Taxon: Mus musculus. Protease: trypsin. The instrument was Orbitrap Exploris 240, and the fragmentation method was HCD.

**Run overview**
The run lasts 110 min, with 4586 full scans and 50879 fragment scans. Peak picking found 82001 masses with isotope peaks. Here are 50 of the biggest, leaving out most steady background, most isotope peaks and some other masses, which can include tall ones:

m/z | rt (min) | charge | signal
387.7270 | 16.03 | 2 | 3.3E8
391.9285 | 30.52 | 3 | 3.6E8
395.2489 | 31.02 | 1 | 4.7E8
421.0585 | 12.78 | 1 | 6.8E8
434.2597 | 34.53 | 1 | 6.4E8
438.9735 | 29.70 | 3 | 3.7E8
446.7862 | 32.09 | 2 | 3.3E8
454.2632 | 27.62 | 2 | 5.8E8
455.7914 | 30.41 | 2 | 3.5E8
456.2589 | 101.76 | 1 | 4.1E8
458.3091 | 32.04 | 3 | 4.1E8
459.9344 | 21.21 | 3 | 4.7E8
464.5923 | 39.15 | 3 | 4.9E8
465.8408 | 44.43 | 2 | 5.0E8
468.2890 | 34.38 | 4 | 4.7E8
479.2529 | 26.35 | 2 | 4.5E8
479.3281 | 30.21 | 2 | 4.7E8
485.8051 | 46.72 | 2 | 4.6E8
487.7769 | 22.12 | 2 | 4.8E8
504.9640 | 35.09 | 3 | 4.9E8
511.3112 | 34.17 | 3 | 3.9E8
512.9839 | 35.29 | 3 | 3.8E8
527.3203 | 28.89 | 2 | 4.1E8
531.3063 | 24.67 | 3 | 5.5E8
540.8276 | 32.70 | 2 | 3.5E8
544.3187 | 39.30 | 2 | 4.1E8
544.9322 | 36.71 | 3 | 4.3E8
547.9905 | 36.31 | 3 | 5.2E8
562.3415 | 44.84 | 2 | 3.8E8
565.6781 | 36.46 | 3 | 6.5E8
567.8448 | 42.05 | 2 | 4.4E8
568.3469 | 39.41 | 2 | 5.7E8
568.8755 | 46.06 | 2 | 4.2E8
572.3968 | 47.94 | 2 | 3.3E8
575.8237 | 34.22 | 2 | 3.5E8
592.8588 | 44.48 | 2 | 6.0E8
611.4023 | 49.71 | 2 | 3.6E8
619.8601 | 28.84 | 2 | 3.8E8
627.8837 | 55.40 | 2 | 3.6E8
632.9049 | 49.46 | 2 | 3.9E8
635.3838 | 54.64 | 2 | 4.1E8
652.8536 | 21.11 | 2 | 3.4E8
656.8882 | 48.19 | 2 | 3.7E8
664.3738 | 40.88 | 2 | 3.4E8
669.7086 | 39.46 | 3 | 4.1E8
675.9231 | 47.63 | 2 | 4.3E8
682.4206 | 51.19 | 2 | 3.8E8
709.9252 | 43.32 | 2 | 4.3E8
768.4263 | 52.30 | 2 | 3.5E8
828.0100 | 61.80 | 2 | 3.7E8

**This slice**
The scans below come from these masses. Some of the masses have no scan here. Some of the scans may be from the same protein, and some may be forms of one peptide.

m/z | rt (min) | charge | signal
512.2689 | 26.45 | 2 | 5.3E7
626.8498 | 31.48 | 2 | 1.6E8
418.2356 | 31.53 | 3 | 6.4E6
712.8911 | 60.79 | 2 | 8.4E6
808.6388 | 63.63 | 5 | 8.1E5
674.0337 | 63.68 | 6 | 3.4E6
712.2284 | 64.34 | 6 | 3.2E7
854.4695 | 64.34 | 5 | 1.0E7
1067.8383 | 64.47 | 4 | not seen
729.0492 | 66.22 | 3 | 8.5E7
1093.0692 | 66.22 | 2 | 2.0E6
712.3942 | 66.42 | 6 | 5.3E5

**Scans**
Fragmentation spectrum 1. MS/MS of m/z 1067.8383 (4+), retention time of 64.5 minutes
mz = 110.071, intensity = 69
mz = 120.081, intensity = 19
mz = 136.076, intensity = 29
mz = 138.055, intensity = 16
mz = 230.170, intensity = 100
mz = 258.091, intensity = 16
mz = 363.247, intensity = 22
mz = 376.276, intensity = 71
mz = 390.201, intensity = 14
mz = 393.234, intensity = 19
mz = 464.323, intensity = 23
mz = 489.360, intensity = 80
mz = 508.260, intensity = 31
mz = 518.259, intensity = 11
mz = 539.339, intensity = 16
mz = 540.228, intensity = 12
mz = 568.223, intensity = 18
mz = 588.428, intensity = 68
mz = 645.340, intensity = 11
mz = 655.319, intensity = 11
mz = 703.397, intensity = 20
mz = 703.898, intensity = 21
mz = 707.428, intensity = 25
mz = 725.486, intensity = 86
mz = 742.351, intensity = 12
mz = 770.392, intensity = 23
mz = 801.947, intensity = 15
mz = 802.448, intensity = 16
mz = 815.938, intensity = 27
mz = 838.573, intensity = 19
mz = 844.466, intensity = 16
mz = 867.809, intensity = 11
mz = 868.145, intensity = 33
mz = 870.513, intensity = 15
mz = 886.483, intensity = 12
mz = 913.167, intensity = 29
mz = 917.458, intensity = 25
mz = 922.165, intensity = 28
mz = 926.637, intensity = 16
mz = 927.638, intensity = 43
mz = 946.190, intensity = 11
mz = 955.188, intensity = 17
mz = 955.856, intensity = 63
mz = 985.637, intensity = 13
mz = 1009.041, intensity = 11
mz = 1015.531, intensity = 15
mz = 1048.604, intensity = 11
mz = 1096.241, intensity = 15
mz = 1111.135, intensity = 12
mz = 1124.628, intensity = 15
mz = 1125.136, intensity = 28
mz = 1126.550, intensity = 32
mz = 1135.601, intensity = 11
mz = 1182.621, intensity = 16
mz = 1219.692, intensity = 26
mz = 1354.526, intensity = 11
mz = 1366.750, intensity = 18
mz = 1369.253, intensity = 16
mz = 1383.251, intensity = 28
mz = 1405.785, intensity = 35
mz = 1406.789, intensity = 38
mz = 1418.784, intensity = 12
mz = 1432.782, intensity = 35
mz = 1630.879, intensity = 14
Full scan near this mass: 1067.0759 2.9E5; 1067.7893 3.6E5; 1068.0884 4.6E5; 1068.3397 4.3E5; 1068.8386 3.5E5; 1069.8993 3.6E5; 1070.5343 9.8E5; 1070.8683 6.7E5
Putative peptide: [TMT6plex]-C[Carbamidomethyl]QHSVLGDFK[TMT6plex]PYK[TMT6plex]PGQAYVPC[Carbamidomethyl]YFIHVLK[TMT6plex] (prob. 0.99)
From: Glycine N-methyltransferase (Gnmt, Q9QXF8)
Fragment ions: whole tag = 230.170 | y4 = 725.486 | y2 = 489.360 | y1 = 376.276 | imm H = 110.071 | y3 = 588.428 | y9 iso1 = 1406.789 | y9 = 1405.785 | b17+++ iso1 = 868.145 | b8 = 1126.550 | imm Y = 136.076 | b13++ iso1 = 1125.136 | b18+++ = 922.165 | b10++ = 815.938 | y4++ = 363.247 | y9++ iso1 = 703.898 | y9++ = 703.397 | y5 = 838.573 | imm F = 120.081 | int PC[Carbamidomethyl]YF = 568.223 | b19+++ = 955.188 | int PC[Carbamidomethyl] = 258.091 | b13++ = 1124.628 | b1 = 390.201 | b10 = 1630.879 | y6 = 985.637 | b4 = 742.351 | b2 = 518.259 | b17+++ = 867.809 | b3 = 655.319

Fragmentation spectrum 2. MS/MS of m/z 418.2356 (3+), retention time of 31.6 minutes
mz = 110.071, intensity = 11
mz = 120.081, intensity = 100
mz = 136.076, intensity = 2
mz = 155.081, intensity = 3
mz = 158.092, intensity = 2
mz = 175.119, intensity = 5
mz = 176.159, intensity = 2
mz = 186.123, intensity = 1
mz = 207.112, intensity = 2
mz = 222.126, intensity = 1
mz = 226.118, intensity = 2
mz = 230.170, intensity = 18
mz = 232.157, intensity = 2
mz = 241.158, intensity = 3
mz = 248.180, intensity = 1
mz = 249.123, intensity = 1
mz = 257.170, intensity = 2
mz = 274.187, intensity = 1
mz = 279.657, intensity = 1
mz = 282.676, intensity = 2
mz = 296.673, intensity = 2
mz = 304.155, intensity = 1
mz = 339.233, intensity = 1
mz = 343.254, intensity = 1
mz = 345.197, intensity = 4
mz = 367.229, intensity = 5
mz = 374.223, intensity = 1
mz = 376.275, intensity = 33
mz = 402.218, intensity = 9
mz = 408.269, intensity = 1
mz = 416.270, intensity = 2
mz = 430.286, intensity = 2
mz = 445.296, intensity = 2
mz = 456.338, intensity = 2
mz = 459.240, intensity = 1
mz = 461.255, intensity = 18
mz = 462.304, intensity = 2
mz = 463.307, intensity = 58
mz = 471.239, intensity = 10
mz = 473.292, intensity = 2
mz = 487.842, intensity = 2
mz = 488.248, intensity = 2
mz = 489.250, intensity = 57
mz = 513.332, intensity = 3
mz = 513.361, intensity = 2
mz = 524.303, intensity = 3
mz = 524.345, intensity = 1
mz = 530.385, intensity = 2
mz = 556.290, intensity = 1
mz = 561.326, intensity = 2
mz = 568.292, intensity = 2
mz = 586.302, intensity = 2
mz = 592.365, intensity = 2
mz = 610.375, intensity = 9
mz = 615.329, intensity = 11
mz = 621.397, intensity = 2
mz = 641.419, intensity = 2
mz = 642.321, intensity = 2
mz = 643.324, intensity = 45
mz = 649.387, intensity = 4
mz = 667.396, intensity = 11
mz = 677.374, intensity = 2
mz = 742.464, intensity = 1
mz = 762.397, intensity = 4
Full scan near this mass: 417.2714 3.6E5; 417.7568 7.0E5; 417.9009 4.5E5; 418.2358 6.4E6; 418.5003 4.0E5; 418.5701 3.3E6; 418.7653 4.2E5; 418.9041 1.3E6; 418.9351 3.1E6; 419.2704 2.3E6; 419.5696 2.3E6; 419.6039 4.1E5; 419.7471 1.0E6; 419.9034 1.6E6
Putative peptide: [TMT6plex]-DGSPGFSK[TMT6plex] (prob. 0.99)
From: Glycine N-methyltransferase (Gnmt, Q9QXF8)
Fragment ions: imm F = 120.081 | y2 = 463.307 | b3 = 489.250 | b5 = 643.324 | y1 = 376.275 | a3 = 461.255 | whole tag = 230.170 | y4 = 667.396 | a5 = 615.329 | b3-H2O = 471.239 | y3 = 610.375 | b2 = 402.218 | b1 = 345.197 | y4-H2O = 649.387 | int PG = 155.081 | y2-H2O = 445.296 | b4-H2O = 568.292 | y3-H2O = 592.365 | y2++ = 232.157 | b4 = 586.302 | a2 = 374.223

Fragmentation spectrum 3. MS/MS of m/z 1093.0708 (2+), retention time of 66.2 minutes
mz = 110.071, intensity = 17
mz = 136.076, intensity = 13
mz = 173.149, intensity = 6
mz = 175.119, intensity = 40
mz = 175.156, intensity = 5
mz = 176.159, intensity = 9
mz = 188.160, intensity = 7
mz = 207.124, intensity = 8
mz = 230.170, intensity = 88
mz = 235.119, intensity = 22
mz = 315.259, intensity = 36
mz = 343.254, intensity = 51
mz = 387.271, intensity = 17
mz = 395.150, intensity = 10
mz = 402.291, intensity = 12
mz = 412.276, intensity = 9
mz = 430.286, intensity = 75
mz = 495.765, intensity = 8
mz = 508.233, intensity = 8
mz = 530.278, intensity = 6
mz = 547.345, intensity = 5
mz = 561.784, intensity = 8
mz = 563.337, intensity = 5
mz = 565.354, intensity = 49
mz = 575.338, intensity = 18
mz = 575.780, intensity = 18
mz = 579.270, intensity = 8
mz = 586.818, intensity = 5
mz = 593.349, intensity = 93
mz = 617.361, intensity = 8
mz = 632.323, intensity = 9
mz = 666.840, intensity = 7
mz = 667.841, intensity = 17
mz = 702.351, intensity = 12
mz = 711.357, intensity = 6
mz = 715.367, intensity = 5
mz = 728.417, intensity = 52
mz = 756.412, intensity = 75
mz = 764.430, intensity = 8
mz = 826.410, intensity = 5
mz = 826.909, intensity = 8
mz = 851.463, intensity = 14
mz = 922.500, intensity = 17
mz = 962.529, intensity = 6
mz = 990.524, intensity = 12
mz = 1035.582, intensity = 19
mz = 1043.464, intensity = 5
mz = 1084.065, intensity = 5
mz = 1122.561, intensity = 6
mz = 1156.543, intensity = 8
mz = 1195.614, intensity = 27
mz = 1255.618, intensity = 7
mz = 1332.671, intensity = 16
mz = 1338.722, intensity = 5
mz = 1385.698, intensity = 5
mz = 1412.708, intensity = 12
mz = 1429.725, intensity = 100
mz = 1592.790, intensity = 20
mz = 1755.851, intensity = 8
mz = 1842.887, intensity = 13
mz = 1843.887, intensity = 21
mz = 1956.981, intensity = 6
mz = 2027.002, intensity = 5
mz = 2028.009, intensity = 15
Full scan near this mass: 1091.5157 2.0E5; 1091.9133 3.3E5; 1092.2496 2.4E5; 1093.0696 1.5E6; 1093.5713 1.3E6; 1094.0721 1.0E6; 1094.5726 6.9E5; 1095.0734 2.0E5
Putative peptide: [TMT6plex]-LSYYPHC[Carbamidomethyl]LASFTELVR (prob. 0.99)
From: Glycine N-methyltransferase (Gnmt, Q9QXF8)
Fragment ions: y12 = 1429.725 | b3 = 593.349 | whole tag = 230.170 | b4 = 756.412 | b2 = 430.286 | a4 = 728.417 | b1 = 343.254 | a3 = 565.354 | y1 = 175.119 | a1 = 315.259 | y10 = 1195.614 | int PH = 235.119 | y15 iso1 = 1843.887 | y13 = 1592.790 | y9 = 1035.582 | b3-H2O = 575.338 | y3 = 387.271 | b9++ = 667.841 | imm H = 110.071 | y8 = 922.500 | y11 = 1332.671 | y7 = 851.463 | y15 = 1842.887 | imm Y = 136.076 | a2 = 402.291 | b6 = 990.524 | b10-H2O++ = 702.351 | y12-NH3 = 1412.708 | int PHC[Carbamidomethyl] = 395.150 | b2-H2O = 412.276 | b8++ = 632.323 | int PHC[Carbamidomethyl]LA = 579.270 | b12-H2O++ iso1 = 826.909 | int PH-CO = 207.124 | y14 = 1755.851 | y5 = 617.361 | y6 = 764.430 | int PHC[Carbamidomethyl]L = 508.233 | y11++ = 666.840 | b10++ = 711.357 | a6 = 962.529 | b12-H2O++ = 826.410 | y12++ = 715.367 | parent-H2O++ = 1084.065

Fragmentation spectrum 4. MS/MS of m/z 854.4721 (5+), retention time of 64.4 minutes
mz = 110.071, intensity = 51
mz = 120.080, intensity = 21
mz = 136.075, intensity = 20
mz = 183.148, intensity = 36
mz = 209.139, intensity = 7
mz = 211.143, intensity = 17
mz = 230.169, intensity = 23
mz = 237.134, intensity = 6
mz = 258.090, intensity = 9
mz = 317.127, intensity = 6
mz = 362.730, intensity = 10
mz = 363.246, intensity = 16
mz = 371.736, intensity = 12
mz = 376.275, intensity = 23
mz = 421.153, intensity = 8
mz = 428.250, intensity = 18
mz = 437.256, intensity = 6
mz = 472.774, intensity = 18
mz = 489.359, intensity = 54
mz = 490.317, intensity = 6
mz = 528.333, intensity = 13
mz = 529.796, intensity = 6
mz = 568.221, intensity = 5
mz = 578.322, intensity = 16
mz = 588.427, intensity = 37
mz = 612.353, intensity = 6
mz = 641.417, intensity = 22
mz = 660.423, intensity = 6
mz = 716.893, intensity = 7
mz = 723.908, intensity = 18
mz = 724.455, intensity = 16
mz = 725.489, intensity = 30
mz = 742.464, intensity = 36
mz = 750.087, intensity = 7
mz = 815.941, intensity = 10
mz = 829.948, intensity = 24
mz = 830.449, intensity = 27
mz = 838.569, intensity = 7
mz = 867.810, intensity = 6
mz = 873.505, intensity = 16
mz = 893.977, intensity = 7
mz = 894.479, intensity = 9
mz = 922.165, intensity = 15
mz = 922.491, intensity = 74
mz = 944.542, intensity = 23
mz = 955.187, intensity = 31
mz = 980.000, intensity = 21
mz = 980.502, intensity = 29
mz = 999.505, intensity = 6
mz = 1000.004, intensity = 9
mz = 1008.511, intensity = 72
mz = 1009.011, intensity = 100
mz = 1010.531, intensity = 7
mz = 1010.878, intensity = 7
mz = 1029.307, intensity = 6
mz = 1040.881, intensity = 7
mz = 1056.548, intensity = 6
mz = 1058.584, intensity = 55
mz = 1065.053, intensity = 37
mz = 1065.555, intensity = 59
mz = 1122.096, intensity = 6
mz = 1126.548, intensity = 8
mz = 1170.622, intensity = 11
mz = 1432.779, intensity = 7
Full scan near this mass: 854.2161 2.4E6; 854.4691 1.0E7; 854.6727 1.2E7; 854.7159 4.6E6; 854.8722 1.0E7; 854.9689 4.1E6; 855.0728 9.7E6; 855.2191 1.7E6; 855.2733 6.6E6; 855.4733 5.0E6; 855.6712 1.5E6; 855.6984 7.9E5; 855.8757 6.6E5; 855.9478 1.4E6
The same neutral mass as scan 1, in a different charge state and at about the same time. The peaks in common include that scan's b18+++, b19+++, y1, y2, y3, y4, y4++ and y5.
Putative peptide: [TMT6plex]-C[Carbamidomethyl]QHSVLGDFK[TMT6plex]PYK[TMT6plex]PGQAYVPC[Carbamidomethyl]YFIHVLK[TMT6plex] (prob. 0.90)
From: Glycine N-methyltransferase (Gnmt, Q9QXF8)
Fragment ions: y2 = 489.359 | imm H = 110.071 | y3 = 588.427 | b19+++ = 955.187 | y4 = 725.489 | whole tag = 230.169 | y1 = 376.275 | imm F = 120.080 | imm Y = 136.075 | y4++ = 363.246 | b18+++ = 922.165 | b10++ = 815.941 | b8 = 1126.548 | int PC[Carbamidomethyl]Y = 421.153 | b21+++ = 1040.881 | y5 = 838.569 | b13+++ = 750.087 | b17+++ = 867.810 | int PC[Carbamidomethyl]YF = 568.221

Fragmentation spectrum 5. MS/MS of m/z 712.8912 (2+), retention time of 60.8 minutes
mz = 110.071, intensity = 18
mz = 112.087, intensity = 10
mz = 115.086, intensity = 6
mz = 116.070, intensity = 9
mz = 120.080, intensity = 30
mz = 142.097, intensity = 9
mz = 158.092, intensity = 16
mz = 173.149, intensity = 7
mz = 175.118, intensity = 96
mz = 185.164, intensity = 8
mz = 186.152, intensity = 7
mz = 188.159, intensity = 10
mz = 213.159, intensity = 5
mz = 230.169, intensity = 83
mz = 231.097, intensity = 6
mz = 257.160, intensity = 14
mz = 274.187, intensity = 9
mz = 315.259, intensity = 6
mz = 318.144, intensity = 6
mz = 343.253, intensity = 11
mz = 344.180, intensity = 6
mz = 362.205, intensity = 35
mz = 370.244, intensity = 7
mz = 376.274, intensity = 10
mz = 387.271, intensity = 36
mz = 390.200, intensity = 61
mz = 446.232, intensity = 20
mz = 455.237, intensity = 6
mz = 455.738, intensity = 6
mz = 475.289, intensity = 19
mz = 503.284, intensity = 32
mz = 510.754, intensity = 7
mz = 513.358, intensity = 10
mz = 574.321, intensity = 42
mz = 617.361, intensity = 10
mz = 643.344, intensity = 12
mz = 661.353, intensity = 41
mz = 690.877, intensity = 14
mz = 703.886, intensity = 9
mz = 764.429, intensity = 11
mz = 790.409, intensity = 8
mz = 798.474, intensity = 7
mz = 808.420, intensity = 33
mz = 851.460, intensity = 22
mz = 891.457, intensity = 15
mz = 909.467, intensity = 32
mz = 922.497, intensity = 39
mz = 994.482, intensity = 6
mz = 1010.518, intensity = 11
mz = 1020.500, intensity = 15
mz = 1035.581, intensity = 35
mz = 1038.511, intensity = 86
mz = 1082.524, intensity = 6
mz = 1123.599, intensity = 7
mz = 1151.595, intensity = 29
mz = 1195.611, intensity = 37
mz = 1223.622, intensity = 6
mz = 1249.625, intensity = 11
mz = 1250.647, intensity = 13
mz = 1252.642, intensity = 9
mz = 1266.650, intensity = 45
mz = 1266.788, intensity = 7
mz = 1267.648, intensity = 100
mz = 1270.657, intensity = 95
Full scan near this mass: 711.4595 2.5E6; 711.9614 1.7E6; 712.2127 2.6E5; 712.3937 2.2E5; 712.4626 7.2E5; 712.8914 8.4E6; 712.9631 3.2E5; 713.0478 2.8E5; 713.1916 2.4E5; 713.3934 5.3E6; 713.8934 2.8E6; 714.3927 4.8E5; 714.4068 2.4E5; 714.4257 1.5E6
Against scan 3, the neutral mass is about 760.36 Da lighter. Recurring here: scan 3's y1, y3, y5, y6, y7, y8 and y9.
Putative peptide: [TMT6plex]-C[Carbamidomethyl]LASFTELVR (prob. 0.99)
From: Glycine N-methyltransferase (Gnmt, Q9QXF8)
Fragment ions: y1 = 175.118 | b7 = 1038.511 | whole tag = 230.169 | b1 = 390.200 | b3 = 574.321 | b4 = 661.353 | y8 = 922.497 | y3 = 387.271 | y9 = 1035.581 | a1 = 362.205 | b5 = 808.420 | b2 = 503.284 | b6 = 909.467 | imm F = 120.080 | b8 = 1151.595 | y7 = 851.460 | a2 = 475.289 | y1-NH3 = 158.092 | b6-H2O = 891.457 | b7-H2O = 1020.500 | y2-NH3 = 257.160 | b4-H2O = 643.344 | a7 = 1010.518 | y6 = 764.429 | y5 = 617.361 | imm R-NH3 = 112.087 | parent-H2O++ = 703.886 | y2 = 274.187 | b5-H2O = 790.409 | int LV-CO = 185.164 | y3-NH3 = 370.244 | a8 = 1123.599 | int TE = 231.097 | int TEL = 344.180 | int LV = 213.159

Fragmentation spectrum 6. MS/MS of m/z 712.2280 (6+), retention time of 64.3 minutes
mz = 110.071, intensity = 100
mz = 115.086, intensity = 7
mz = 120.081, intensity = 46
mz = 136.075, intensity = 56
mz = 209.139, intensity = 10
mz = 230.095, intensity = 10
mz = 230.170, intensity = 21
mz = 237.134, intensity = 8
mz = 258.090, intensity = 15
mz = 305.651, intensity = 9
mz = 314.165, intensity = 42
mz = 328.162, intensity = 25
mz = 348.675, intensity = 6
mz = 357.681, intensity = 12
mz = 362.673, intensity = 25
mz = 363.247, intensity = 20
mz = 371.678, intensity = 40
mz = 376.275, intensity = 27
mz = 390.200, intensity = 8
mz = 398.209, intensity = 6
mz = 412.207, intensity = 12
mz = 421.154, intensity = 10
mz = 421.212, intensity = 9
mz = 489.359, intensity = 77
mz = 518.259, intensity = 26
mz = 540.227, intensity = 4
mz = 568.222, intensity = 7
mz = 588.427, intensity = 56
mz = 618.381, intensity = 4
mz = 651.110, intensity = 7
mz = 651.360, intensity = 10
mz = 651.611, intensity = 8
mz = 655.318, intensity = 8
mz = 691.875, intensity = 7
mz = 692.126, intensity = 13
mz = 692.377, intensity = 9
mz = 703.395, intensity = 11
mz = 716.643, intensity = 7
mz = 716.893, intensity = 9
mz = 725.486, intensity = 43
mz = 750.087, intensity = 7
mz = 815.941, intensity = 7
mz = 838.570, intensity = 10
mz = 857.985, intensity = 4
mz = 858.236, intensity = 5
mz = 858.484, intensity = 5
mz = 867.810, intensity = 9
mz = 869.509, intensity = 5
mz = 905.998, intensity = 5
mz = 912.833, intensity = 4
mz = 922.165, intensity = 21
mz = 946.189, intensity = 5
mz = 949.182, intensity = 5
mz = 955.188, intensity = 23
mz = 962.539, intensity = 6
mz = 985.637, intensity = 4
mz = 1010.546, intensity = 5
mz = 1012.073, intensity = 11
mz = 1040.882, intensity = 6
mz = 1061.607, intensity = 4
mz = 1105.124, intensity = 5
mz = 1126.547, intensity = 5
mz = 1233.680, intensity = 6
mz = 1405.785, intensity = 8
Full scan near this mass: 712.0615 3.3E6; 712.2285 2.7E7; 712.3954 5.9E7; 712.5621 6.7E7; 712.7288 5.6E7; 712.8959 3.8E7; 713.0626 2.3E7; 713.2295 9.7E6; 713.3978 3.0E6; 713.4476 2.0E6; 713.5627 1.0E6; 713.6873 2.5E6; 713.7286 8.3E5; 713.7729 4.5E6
Same neutral mass as scan 4, in a different charge state and at about the same time. Recurring here: that scan's b19+++, b21+++, y1, y2, y3, y4, y4++ and y5.
Putative peptide: [TMT6plex]-C[Carbamidomethyl]QHSVLGDFK[TMT6plex]PYK[TMT6plex]PGQAYVPC[Carbamidomethyl]YFIHVLK[TMT6plex] (prob. 0.99)
From: Glycine N-methyltransferase (Gnmt, Q9QXF8)
Fragment ions: imm H = 110.071 | y2 = 489.359 | imm Y = 136.075 | y3 = 588.427 | imm F = 120.081 | y4 = 725.486 | b4++ = 371.678 | y1 = 376.275 | b2 = 518.259 | b3++ = 328.162 | b4-H2O++ = 362.673 | b19+++ = 955.188 | b18+++ = 922.165 | whole tag = 230.170 | y4++ = 363.247 | int PC[Carbamidomethyl] = 258.090 | b5-H2O++ = 412.207 | y9++ = 703.395 | int PC[Carbamidomethyl]-CO = 230.095 | int PC[Carbamidomethyl]Y = 421.154 | y5 = 838.570 | int HV-CO = 209.139 | b17+++ = 867.810 | b5++ = 421.212 | int HV = 237.134 | b1 = 390.200 | y9 = 1405.785 | b3 = 655.318 | int PC[Carbamidomethyl]YF = 568.222 | b13+++ = 750.087 | b10++ = 815.941 | b21+++ = 1040.882 | b8 = 1126.547 | y6 = 985.637 | int K[TMT6plex]PY = 618.381

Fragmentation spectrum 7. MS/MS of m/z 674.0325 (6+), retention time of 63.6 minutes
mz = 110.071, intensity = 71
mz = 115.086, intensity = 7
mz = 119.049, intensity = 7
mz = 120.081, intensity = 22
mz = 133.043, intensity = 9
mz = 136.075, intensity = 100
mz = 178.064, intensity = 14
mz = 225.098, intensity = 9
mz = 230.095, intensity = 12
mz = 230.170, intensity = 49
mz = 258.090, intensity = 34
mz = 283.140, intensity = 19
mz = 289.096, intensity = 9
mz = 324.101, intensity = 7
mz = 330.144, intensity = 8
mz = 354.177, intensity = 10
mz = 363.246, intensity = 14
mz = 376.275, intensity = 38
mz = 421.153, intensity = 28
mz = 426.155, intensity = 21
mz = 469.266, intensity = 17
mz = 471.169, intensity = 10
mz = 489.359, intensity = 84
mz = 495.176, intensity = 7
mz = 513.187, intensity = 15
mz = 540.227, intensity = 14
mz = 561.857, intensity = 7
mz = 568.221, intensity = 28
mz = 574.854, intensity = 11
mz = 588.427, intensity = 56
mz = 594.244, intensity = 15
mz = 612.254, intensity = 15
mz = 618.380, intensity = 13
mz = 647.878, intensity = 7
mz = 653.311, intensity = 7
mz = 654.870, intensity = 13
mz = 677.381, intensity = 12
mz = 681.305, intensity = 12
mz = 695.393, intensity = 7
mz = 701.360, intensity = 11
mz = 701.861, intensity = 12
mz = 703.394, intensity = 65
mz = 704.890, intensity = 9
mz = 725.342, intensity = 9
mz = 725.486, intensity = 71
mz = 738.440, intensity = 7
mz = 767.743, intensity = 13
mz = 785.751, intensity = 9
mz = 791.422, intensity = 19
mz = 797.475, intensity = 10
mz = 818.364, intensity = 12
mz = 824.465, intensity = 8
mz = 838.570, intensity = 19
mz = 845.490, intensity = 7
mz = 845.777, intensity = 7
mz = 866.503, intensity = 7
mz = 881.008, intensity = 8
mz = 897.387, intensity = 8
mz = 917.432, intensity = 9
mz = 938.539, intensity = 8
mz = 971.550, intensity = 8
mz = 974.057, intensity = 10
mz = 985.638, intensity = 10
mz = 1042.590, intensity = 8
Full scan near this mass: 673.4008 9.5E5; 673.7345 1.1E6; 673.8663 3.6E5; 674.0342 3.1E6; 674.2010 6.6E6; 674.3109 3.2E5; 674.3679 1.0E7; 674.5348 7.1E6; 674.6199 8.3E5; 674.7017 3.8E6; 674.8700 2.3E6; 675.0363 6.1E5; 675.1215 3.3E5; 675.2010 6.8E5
Compared with scan 1, the neutral mass is about 229.17 Da lighter. The peaks in common include scan 1's y1, y2, y3, y4, y4++, y5, y6 and y9++. Moved by the same mass, divided by the ion's charge: scan 1's b3 to 426.155, b4 to 513.187, b8 to 897.387, b10++ to 701.360, b17+++ to 791.422.
Putative peptide: C[Carbamidomethyl]QHSVLGDFK[TMT6plex]PYK[TMT6plex]PGQAYVPC[Carbamidomethyl]YFIHVLK[TMT6plex] (prob. 0.99)
From: Glycine N-methyltransferase (Gnmt, Q9QXF8)
Fragment ions: imm Y = 136.075 | y2 = 489.359 | y4 = 725.486 | imm H = 110.071 | y9++ = 703.394 | y3 = 588.427 | whole tag = 230.170 | y1 = 376.275 | int PC[Carbamidomethyl] = 258.090 | int PC[Carbamidomethyl]Y = 421.153 | int PC[Carbamidomethyl]YF = 568.221 | imm F = 120.081 | b3 = 426.155 | y5 = 838.570 | int PGQ = 283.140 | b17+++ = 791.422 | y9+++ = 469.266 | b5 = 612.254 | b4 = 513.187 | b5-H2O = 594.244 | y4++ = 363.246 | int K[TMT6plex]PY = 618.380 | b16+++ = 767.743 | y8++ = 654.870 | int PC[Carbamidomethyl]-CO = 230.095 | int PC[Carbamidomethyl]YFIH = 818.364 | int PC[Carbamidomethyl]YFI = 681.305 | int GDFK[TMT6plex] = 677.381 | b10++ iso1 = 701.861 | b10++ = 701.360 | y7++ = 574.854 | int C[Carbamidomethyl]YF = 471.169 | int PGQA = 354.177 | y6 = 985.638 | b6 = 725.342 | int HS = 225.098 | a1 = 133.043 | b2 = 289.096 | b8 = 897.387 | b18+++ = 845.777 | int C[Carbamidomethyl]Y = 324.101 | b4-H2O = 495.176

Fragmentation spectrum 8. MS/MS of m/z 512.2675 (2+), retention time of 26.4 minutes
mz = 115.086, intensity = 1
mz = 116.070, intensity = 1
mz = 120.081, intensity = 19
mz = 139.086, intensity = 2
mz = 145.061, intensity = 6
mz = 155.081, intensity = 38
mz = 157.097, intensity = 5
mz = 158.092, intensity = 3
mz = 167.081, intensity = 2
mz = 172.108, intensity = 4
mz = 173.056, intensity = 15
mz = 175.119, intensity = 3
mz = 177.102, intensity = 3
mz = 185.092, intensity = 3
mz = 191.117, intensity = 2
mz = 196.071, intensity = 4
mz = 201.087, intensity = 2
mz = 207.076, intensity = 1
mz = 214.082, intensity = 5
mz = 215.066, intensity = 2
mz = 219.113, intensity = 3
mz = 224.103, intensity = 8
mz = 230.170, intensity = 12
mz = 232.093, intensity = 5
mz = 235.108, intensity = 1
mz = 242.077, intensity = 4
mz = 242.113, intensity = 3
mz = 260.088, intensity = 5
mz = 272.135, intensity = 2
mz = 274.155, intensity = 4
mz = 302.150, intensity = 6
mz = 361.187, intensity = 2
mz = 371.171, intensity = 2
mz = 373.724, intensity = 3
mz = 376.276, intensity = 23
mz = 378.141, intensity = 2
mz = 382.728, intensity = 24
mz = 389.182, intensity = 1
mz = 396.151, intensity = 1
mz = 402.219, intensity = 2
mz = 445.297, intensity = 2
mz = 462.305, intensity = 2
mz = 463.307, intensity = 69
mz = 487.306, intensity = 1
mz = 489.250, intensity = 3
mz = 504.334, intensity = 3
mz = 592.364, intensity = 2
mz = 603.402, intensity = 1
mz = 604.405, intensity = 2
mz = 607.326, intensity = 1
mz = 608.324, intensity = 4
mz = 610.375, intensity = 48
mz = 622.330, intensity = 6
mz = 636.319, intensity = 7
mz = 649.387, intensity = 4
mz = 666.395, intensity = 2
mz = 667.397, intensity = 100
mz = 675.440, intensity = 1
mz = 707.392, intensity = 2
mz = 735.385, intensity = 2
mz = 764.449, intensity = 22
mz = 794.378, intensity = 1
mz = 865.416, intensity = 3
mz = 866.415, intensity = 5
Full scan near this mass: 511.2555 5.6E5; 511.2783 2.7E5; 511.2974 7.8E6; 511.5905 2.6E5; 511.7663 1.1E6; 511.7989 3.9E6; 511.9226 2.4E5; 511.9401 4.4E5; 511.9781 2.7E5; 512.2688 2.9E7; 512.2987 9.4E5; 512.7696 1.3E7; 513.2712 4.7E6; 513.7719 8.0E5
Compared with scan 2, this peptide measures about 229.16 Da lighter. Shared peaks include scan 2's y1, y2, y3 and y4. Shifted by that mass: that scan's b2 to 173.056, b3 to 260.088.
Putative peptide: DGSPGFSK[TMT6plex] (prob. 0.99)
From: Glycine N-methyltransferase (Gnmt, Q9QXF8)
Fragment ions: y4 = 667.397 | y2 = 463.307 | y3 = 610.375 | int PG = 155.081 | y5++ = 382.728 | y1 = 376.276 | y5 = 764.449 | imm F = 120.081 | b2 = 173.056 | whole tag = 230.170 | int GSP-H2O = 224.103 | int PGF = 302.150 | a2 = 145.061 | b3 = 260.088 | a3 = 232.093 | int SP-CO = 157.097 | y4-H2O = 649.387 | b3-H2O = 242.077 | y5-H2O++ = 373.724 | int GSP = 242.113 | int SP = 185.092 | y3-H2O = 592.364 | int SP-H2O = 167.081 | y2-H2O = 445.297 | int FS = 235.108 | int SPGF = 389.182 | b5-H2O = 396.151

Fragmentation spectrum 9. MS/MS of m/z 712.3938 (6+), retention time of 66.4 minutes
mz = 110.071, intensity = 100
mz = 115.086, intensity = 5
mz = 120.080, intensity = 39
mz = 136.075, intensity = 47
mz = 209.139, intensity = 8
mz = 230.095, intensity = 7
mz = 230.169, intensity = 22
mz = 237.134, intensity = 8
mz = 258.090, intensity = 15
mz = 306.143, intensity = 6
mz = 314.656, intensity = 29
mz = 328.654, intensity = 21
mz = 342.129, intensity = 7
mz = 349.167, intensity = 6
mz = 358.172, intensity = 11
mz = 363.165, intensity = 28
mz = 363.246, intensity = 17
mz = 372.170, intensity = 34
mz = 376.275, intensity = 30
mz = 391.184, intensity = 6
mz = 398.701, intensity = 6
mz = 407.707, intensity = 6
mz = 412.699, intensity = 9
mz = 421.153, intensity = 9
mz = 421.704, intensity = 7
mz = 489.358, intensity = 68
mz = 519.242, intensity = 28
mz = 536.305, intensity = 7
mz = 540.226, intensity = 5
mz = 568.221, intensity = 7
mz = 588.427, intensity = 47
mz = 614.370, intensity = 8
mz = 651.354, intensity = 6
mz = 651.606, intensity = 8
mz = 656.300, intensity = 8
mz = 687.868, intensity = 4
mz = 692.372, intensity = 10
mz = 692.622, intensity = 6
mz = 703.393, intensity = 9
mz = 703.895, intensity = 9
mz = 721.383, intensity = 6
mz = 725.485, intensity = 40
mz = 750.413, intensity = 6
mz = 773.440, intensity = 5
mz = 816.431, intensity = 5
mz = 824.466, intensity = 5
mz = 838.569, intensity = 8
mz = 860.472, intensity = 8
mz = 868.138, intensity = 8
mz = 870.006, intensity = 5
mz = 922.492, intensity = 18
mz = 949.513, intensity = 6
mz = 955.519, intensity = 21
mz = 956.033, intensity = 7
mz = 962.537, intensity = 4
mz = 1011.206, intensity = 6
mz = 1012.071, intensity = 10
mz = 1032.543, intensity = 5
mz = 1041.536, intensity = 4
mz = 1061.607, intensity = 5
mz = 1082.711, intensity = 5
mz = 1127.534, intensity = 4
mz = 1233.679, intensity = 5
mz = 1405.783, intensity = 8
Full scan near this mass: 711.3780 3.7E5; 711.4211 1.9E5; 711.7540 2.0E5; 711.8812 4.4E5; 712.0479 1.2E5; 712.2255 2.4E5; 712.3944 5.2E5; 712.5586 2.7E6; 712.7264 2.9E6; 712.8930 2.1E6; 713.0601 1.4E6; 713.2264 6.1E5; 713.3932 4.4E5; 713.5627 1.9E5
Against scan 6, the neutral mass is about 0.99 Da heavier. The peaks in common include that scan's y1, y2, y3, y4, y4++, y5, y9 and y9++. Shifted by that mass, divided by the ion's charge: that scan's b2 to 519.242, b3 to 656.300, b3++ to 328.654, b4++ to 372.170, b5++ to 421.704.
Putative peptide: [TMT6plex]-C[Carbamidomethyl]Q[Deamidated]HSVLGDFK[TMT6plex]PYK[TMT6plex]PGQAYVPC[Carbamidomethyl]YFIHVLK[TMT6plex] (prob. 0.99)
From: Glycine N-methyltransferase (Gnmt, Q9QXF8)
Fragment ions: imm H = 110.071 | y2 = 489.358 | y3 = 588.427 | imm Y = 136.075 | y4 = 725.485 | imm F = 120.080 | b4++ = 372.170 | y1 = 376.275 | b2 = 519.242 | b4-H2O++ = 363.165 | whole tag = 230.169 | b3++ = 328.654 | b19+++ = 955.519 | b18+++ = 922.492 | y4++ = 363.246 | int PC[Carbamidomethyl] = 258.090 | int PC[Carbamidomethyl]Y = 421.153 | b5-H2O++ = 412.699 | y9++ iso1 = 703.895 | y9++ = 703.393 | b17+++ = 868.138 | int HV = 237.134 | y5 = 838.569 | y9 = 1405.783 | b3 = 656.300 | int HV-CO = 209.139 | int PC[Carbamidomethyl]YF = 568.221 | int PC[Carbamidomethyl]-CO = 230.095 | b5++ = 421.704 | b13+++ = 750.413 | b10++ = 816.431 | b8 = 1127.534

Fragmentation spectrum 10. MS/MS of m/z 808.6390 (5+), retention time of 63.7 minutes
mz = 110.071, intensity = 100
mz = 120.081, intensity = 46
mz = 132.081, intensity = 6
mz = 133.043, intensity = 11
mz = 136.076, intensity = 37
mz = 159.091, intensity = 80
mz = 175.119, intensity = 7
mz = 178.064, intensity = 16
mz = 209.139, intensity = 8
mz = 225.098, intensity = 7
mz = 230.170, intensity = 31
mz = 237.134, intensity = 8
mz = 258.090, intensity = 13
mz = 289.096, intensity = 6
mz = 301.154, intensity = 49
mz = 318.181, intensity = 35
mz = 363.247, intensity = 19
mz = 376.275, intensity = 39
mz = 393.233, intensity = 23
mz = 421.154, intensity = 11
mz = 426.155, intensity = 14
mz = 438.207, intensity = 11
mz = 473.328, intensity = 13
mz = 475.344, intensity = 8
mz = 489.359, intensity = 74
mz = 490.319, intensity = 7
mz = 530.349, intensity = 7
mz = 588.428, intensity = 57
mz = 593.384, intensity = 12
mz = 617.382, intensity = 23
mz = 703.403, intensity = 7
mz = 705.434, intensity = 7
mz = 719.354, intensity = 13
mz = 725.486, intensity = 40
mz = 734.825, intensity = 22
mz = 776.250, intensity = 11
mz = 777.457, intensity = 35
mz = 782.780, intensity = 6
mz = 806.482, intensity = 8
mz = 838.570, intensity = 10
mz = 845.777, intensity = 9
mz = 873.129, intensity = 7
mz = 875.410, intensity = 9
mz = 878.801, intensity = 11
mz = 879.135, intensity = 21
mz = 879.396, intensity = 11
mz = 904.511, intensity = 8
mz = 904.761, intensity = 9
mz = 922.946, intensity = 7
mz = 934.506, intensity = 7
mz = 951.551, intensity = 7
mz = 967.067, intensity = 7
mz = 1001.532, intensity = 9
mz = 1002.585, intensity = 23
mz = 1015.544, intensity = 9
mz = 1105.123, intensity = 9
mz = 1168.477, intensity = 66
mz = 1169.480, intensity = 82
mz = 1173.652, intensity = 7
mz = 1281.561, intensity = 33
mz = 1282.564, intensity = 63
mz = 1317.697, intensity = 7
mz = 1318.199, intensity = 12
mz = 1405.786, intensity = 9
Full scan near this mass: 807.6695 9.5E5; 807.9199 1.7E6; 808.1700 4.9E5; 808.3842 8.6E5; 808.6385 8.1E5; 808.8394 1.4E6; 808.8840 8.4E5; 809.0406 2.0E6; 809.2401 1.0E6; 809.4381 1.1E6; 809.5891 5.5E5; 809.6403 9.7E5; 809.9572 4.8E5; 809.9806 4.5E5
Same neutral mass as scan 7, in a different charge state and at about the same time. Shared peaks include that scan's b18+++, y1, y2, y3, y4, y4++, y5 and y9++.
Putative peptide: C[Carbamidomethyl]QHSVLGDFK[TMT6plex]PYK[TMT6plex]PGQAYVPC[Carbamidomethyl]YFIHVLK[TMT6plex] (prob. 0.90)
From: Glycine N-methyltransferase (Gnmt, Q9QXF8)
Fragment ions: imm H = 110.071 | y2 = 489.359 | y3 = 588.428 | imm F = 120.081 | y4 = 725.486 | y1 = 376.275 | imm Y = 136.076 | whole tag = 230.170 | b19+++ iso1 = 879.135 | y4++ = 363.247 | b3 = 426.155 | b19++ iso1 = 1318.199 | a1 = 133.043 | b19+++ = 878.801 | int PC[Carbamidomethyl]Y = 421.154 | y5 = 838.570 | b18+++ = 845.777 | y9 = 1405.786 | b13-NH3++ = 1001.532 | y9++ = 703.403 | b19++ = 1317.697 | b2 = 289.096

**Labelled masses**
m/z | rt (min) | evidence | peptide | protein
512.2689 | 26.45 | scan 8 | DGSPGFSK[TMT6plex] | Gnmt
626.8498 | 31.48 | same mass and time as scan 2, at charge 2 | [TMT6plex]-DGSPGFSK[TMT6plex] | Gnmt
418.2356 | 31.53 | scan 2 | [TMT6plex]-DGSPGFSK[TMT6plex] | Gnmt
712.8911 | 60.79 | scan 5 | [TMT6plex]-C[Carbamidomethyl]LASFTELVR | Gnmt
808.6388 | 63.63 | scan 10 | C[Carbamidomethyl]QHSVLGDFK[TMT6plex]PYK[TMT6plex]PGQAYVPC[Carbamidomethyl]YFIHVLK[TMT6plex] | Gnmt
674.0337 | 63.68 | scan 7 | C[Carbamidomethyl]QHSVLGDFK[TMT6plex]PYK[TMT6plex]PGQAYVPC[Carbamidomethyl]YFIHVLK[TMT6plex] | Gnmt
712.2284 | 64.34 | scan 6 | [TMT6plex]-C[Carbamidomethyl]QHSVLGDFK[TMT6plex]PYK[TMT6plex]PGQAYVPC[Carbamidomethyl]YFIHVLK[TMT6plex] | Gnmt
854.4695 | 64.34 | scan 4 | [TMT6plex]-C[Carbamidomethyl]QHSVLGDFK[TMT6plex]PYK[TMT6plex]PGQAYVPC[Carbamidomethyl]YFIHVLK[TMT6plex] | Gnmt
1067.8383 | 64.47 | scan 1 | [TMT6plex]-C[Carbamidomethyl]QHSVLGDFK[TMT6plex]PYK[TMT6plex]PGQAYVPC[Carbamidomethyl]YFIHVLK[TMT6plex] | Gnmt
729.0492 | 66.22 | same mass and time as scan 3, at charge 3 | [TMT6plex]-LSYYPHC[Carbamidomethyl]LASFTELVR | Gnmt
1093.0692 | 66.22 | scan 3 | [TMT6plex]-LSYYPHC[Carbamidomethyl]LASFTELVR | Gnmt
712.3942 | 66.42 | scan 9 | [TMT6plex]-C[Carbamidomethyl]Q[Deamidated]HSVLGDFK[TMT6plex]PYK[TMT6plex]PGQAYVPC[Carbamidomethyl]YFIHVLK[TMT6plex] | Gnmt

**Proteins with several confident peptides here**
- Scans 1, 2, 3, 4, 5, 6, 7, 8, 9 and 10: 4 peptides of Glycine N-methyltransferase (Gnmt, Q9QXF8). These scans cover residues 231-238, 241-256 and 263-290 of its 293 residues.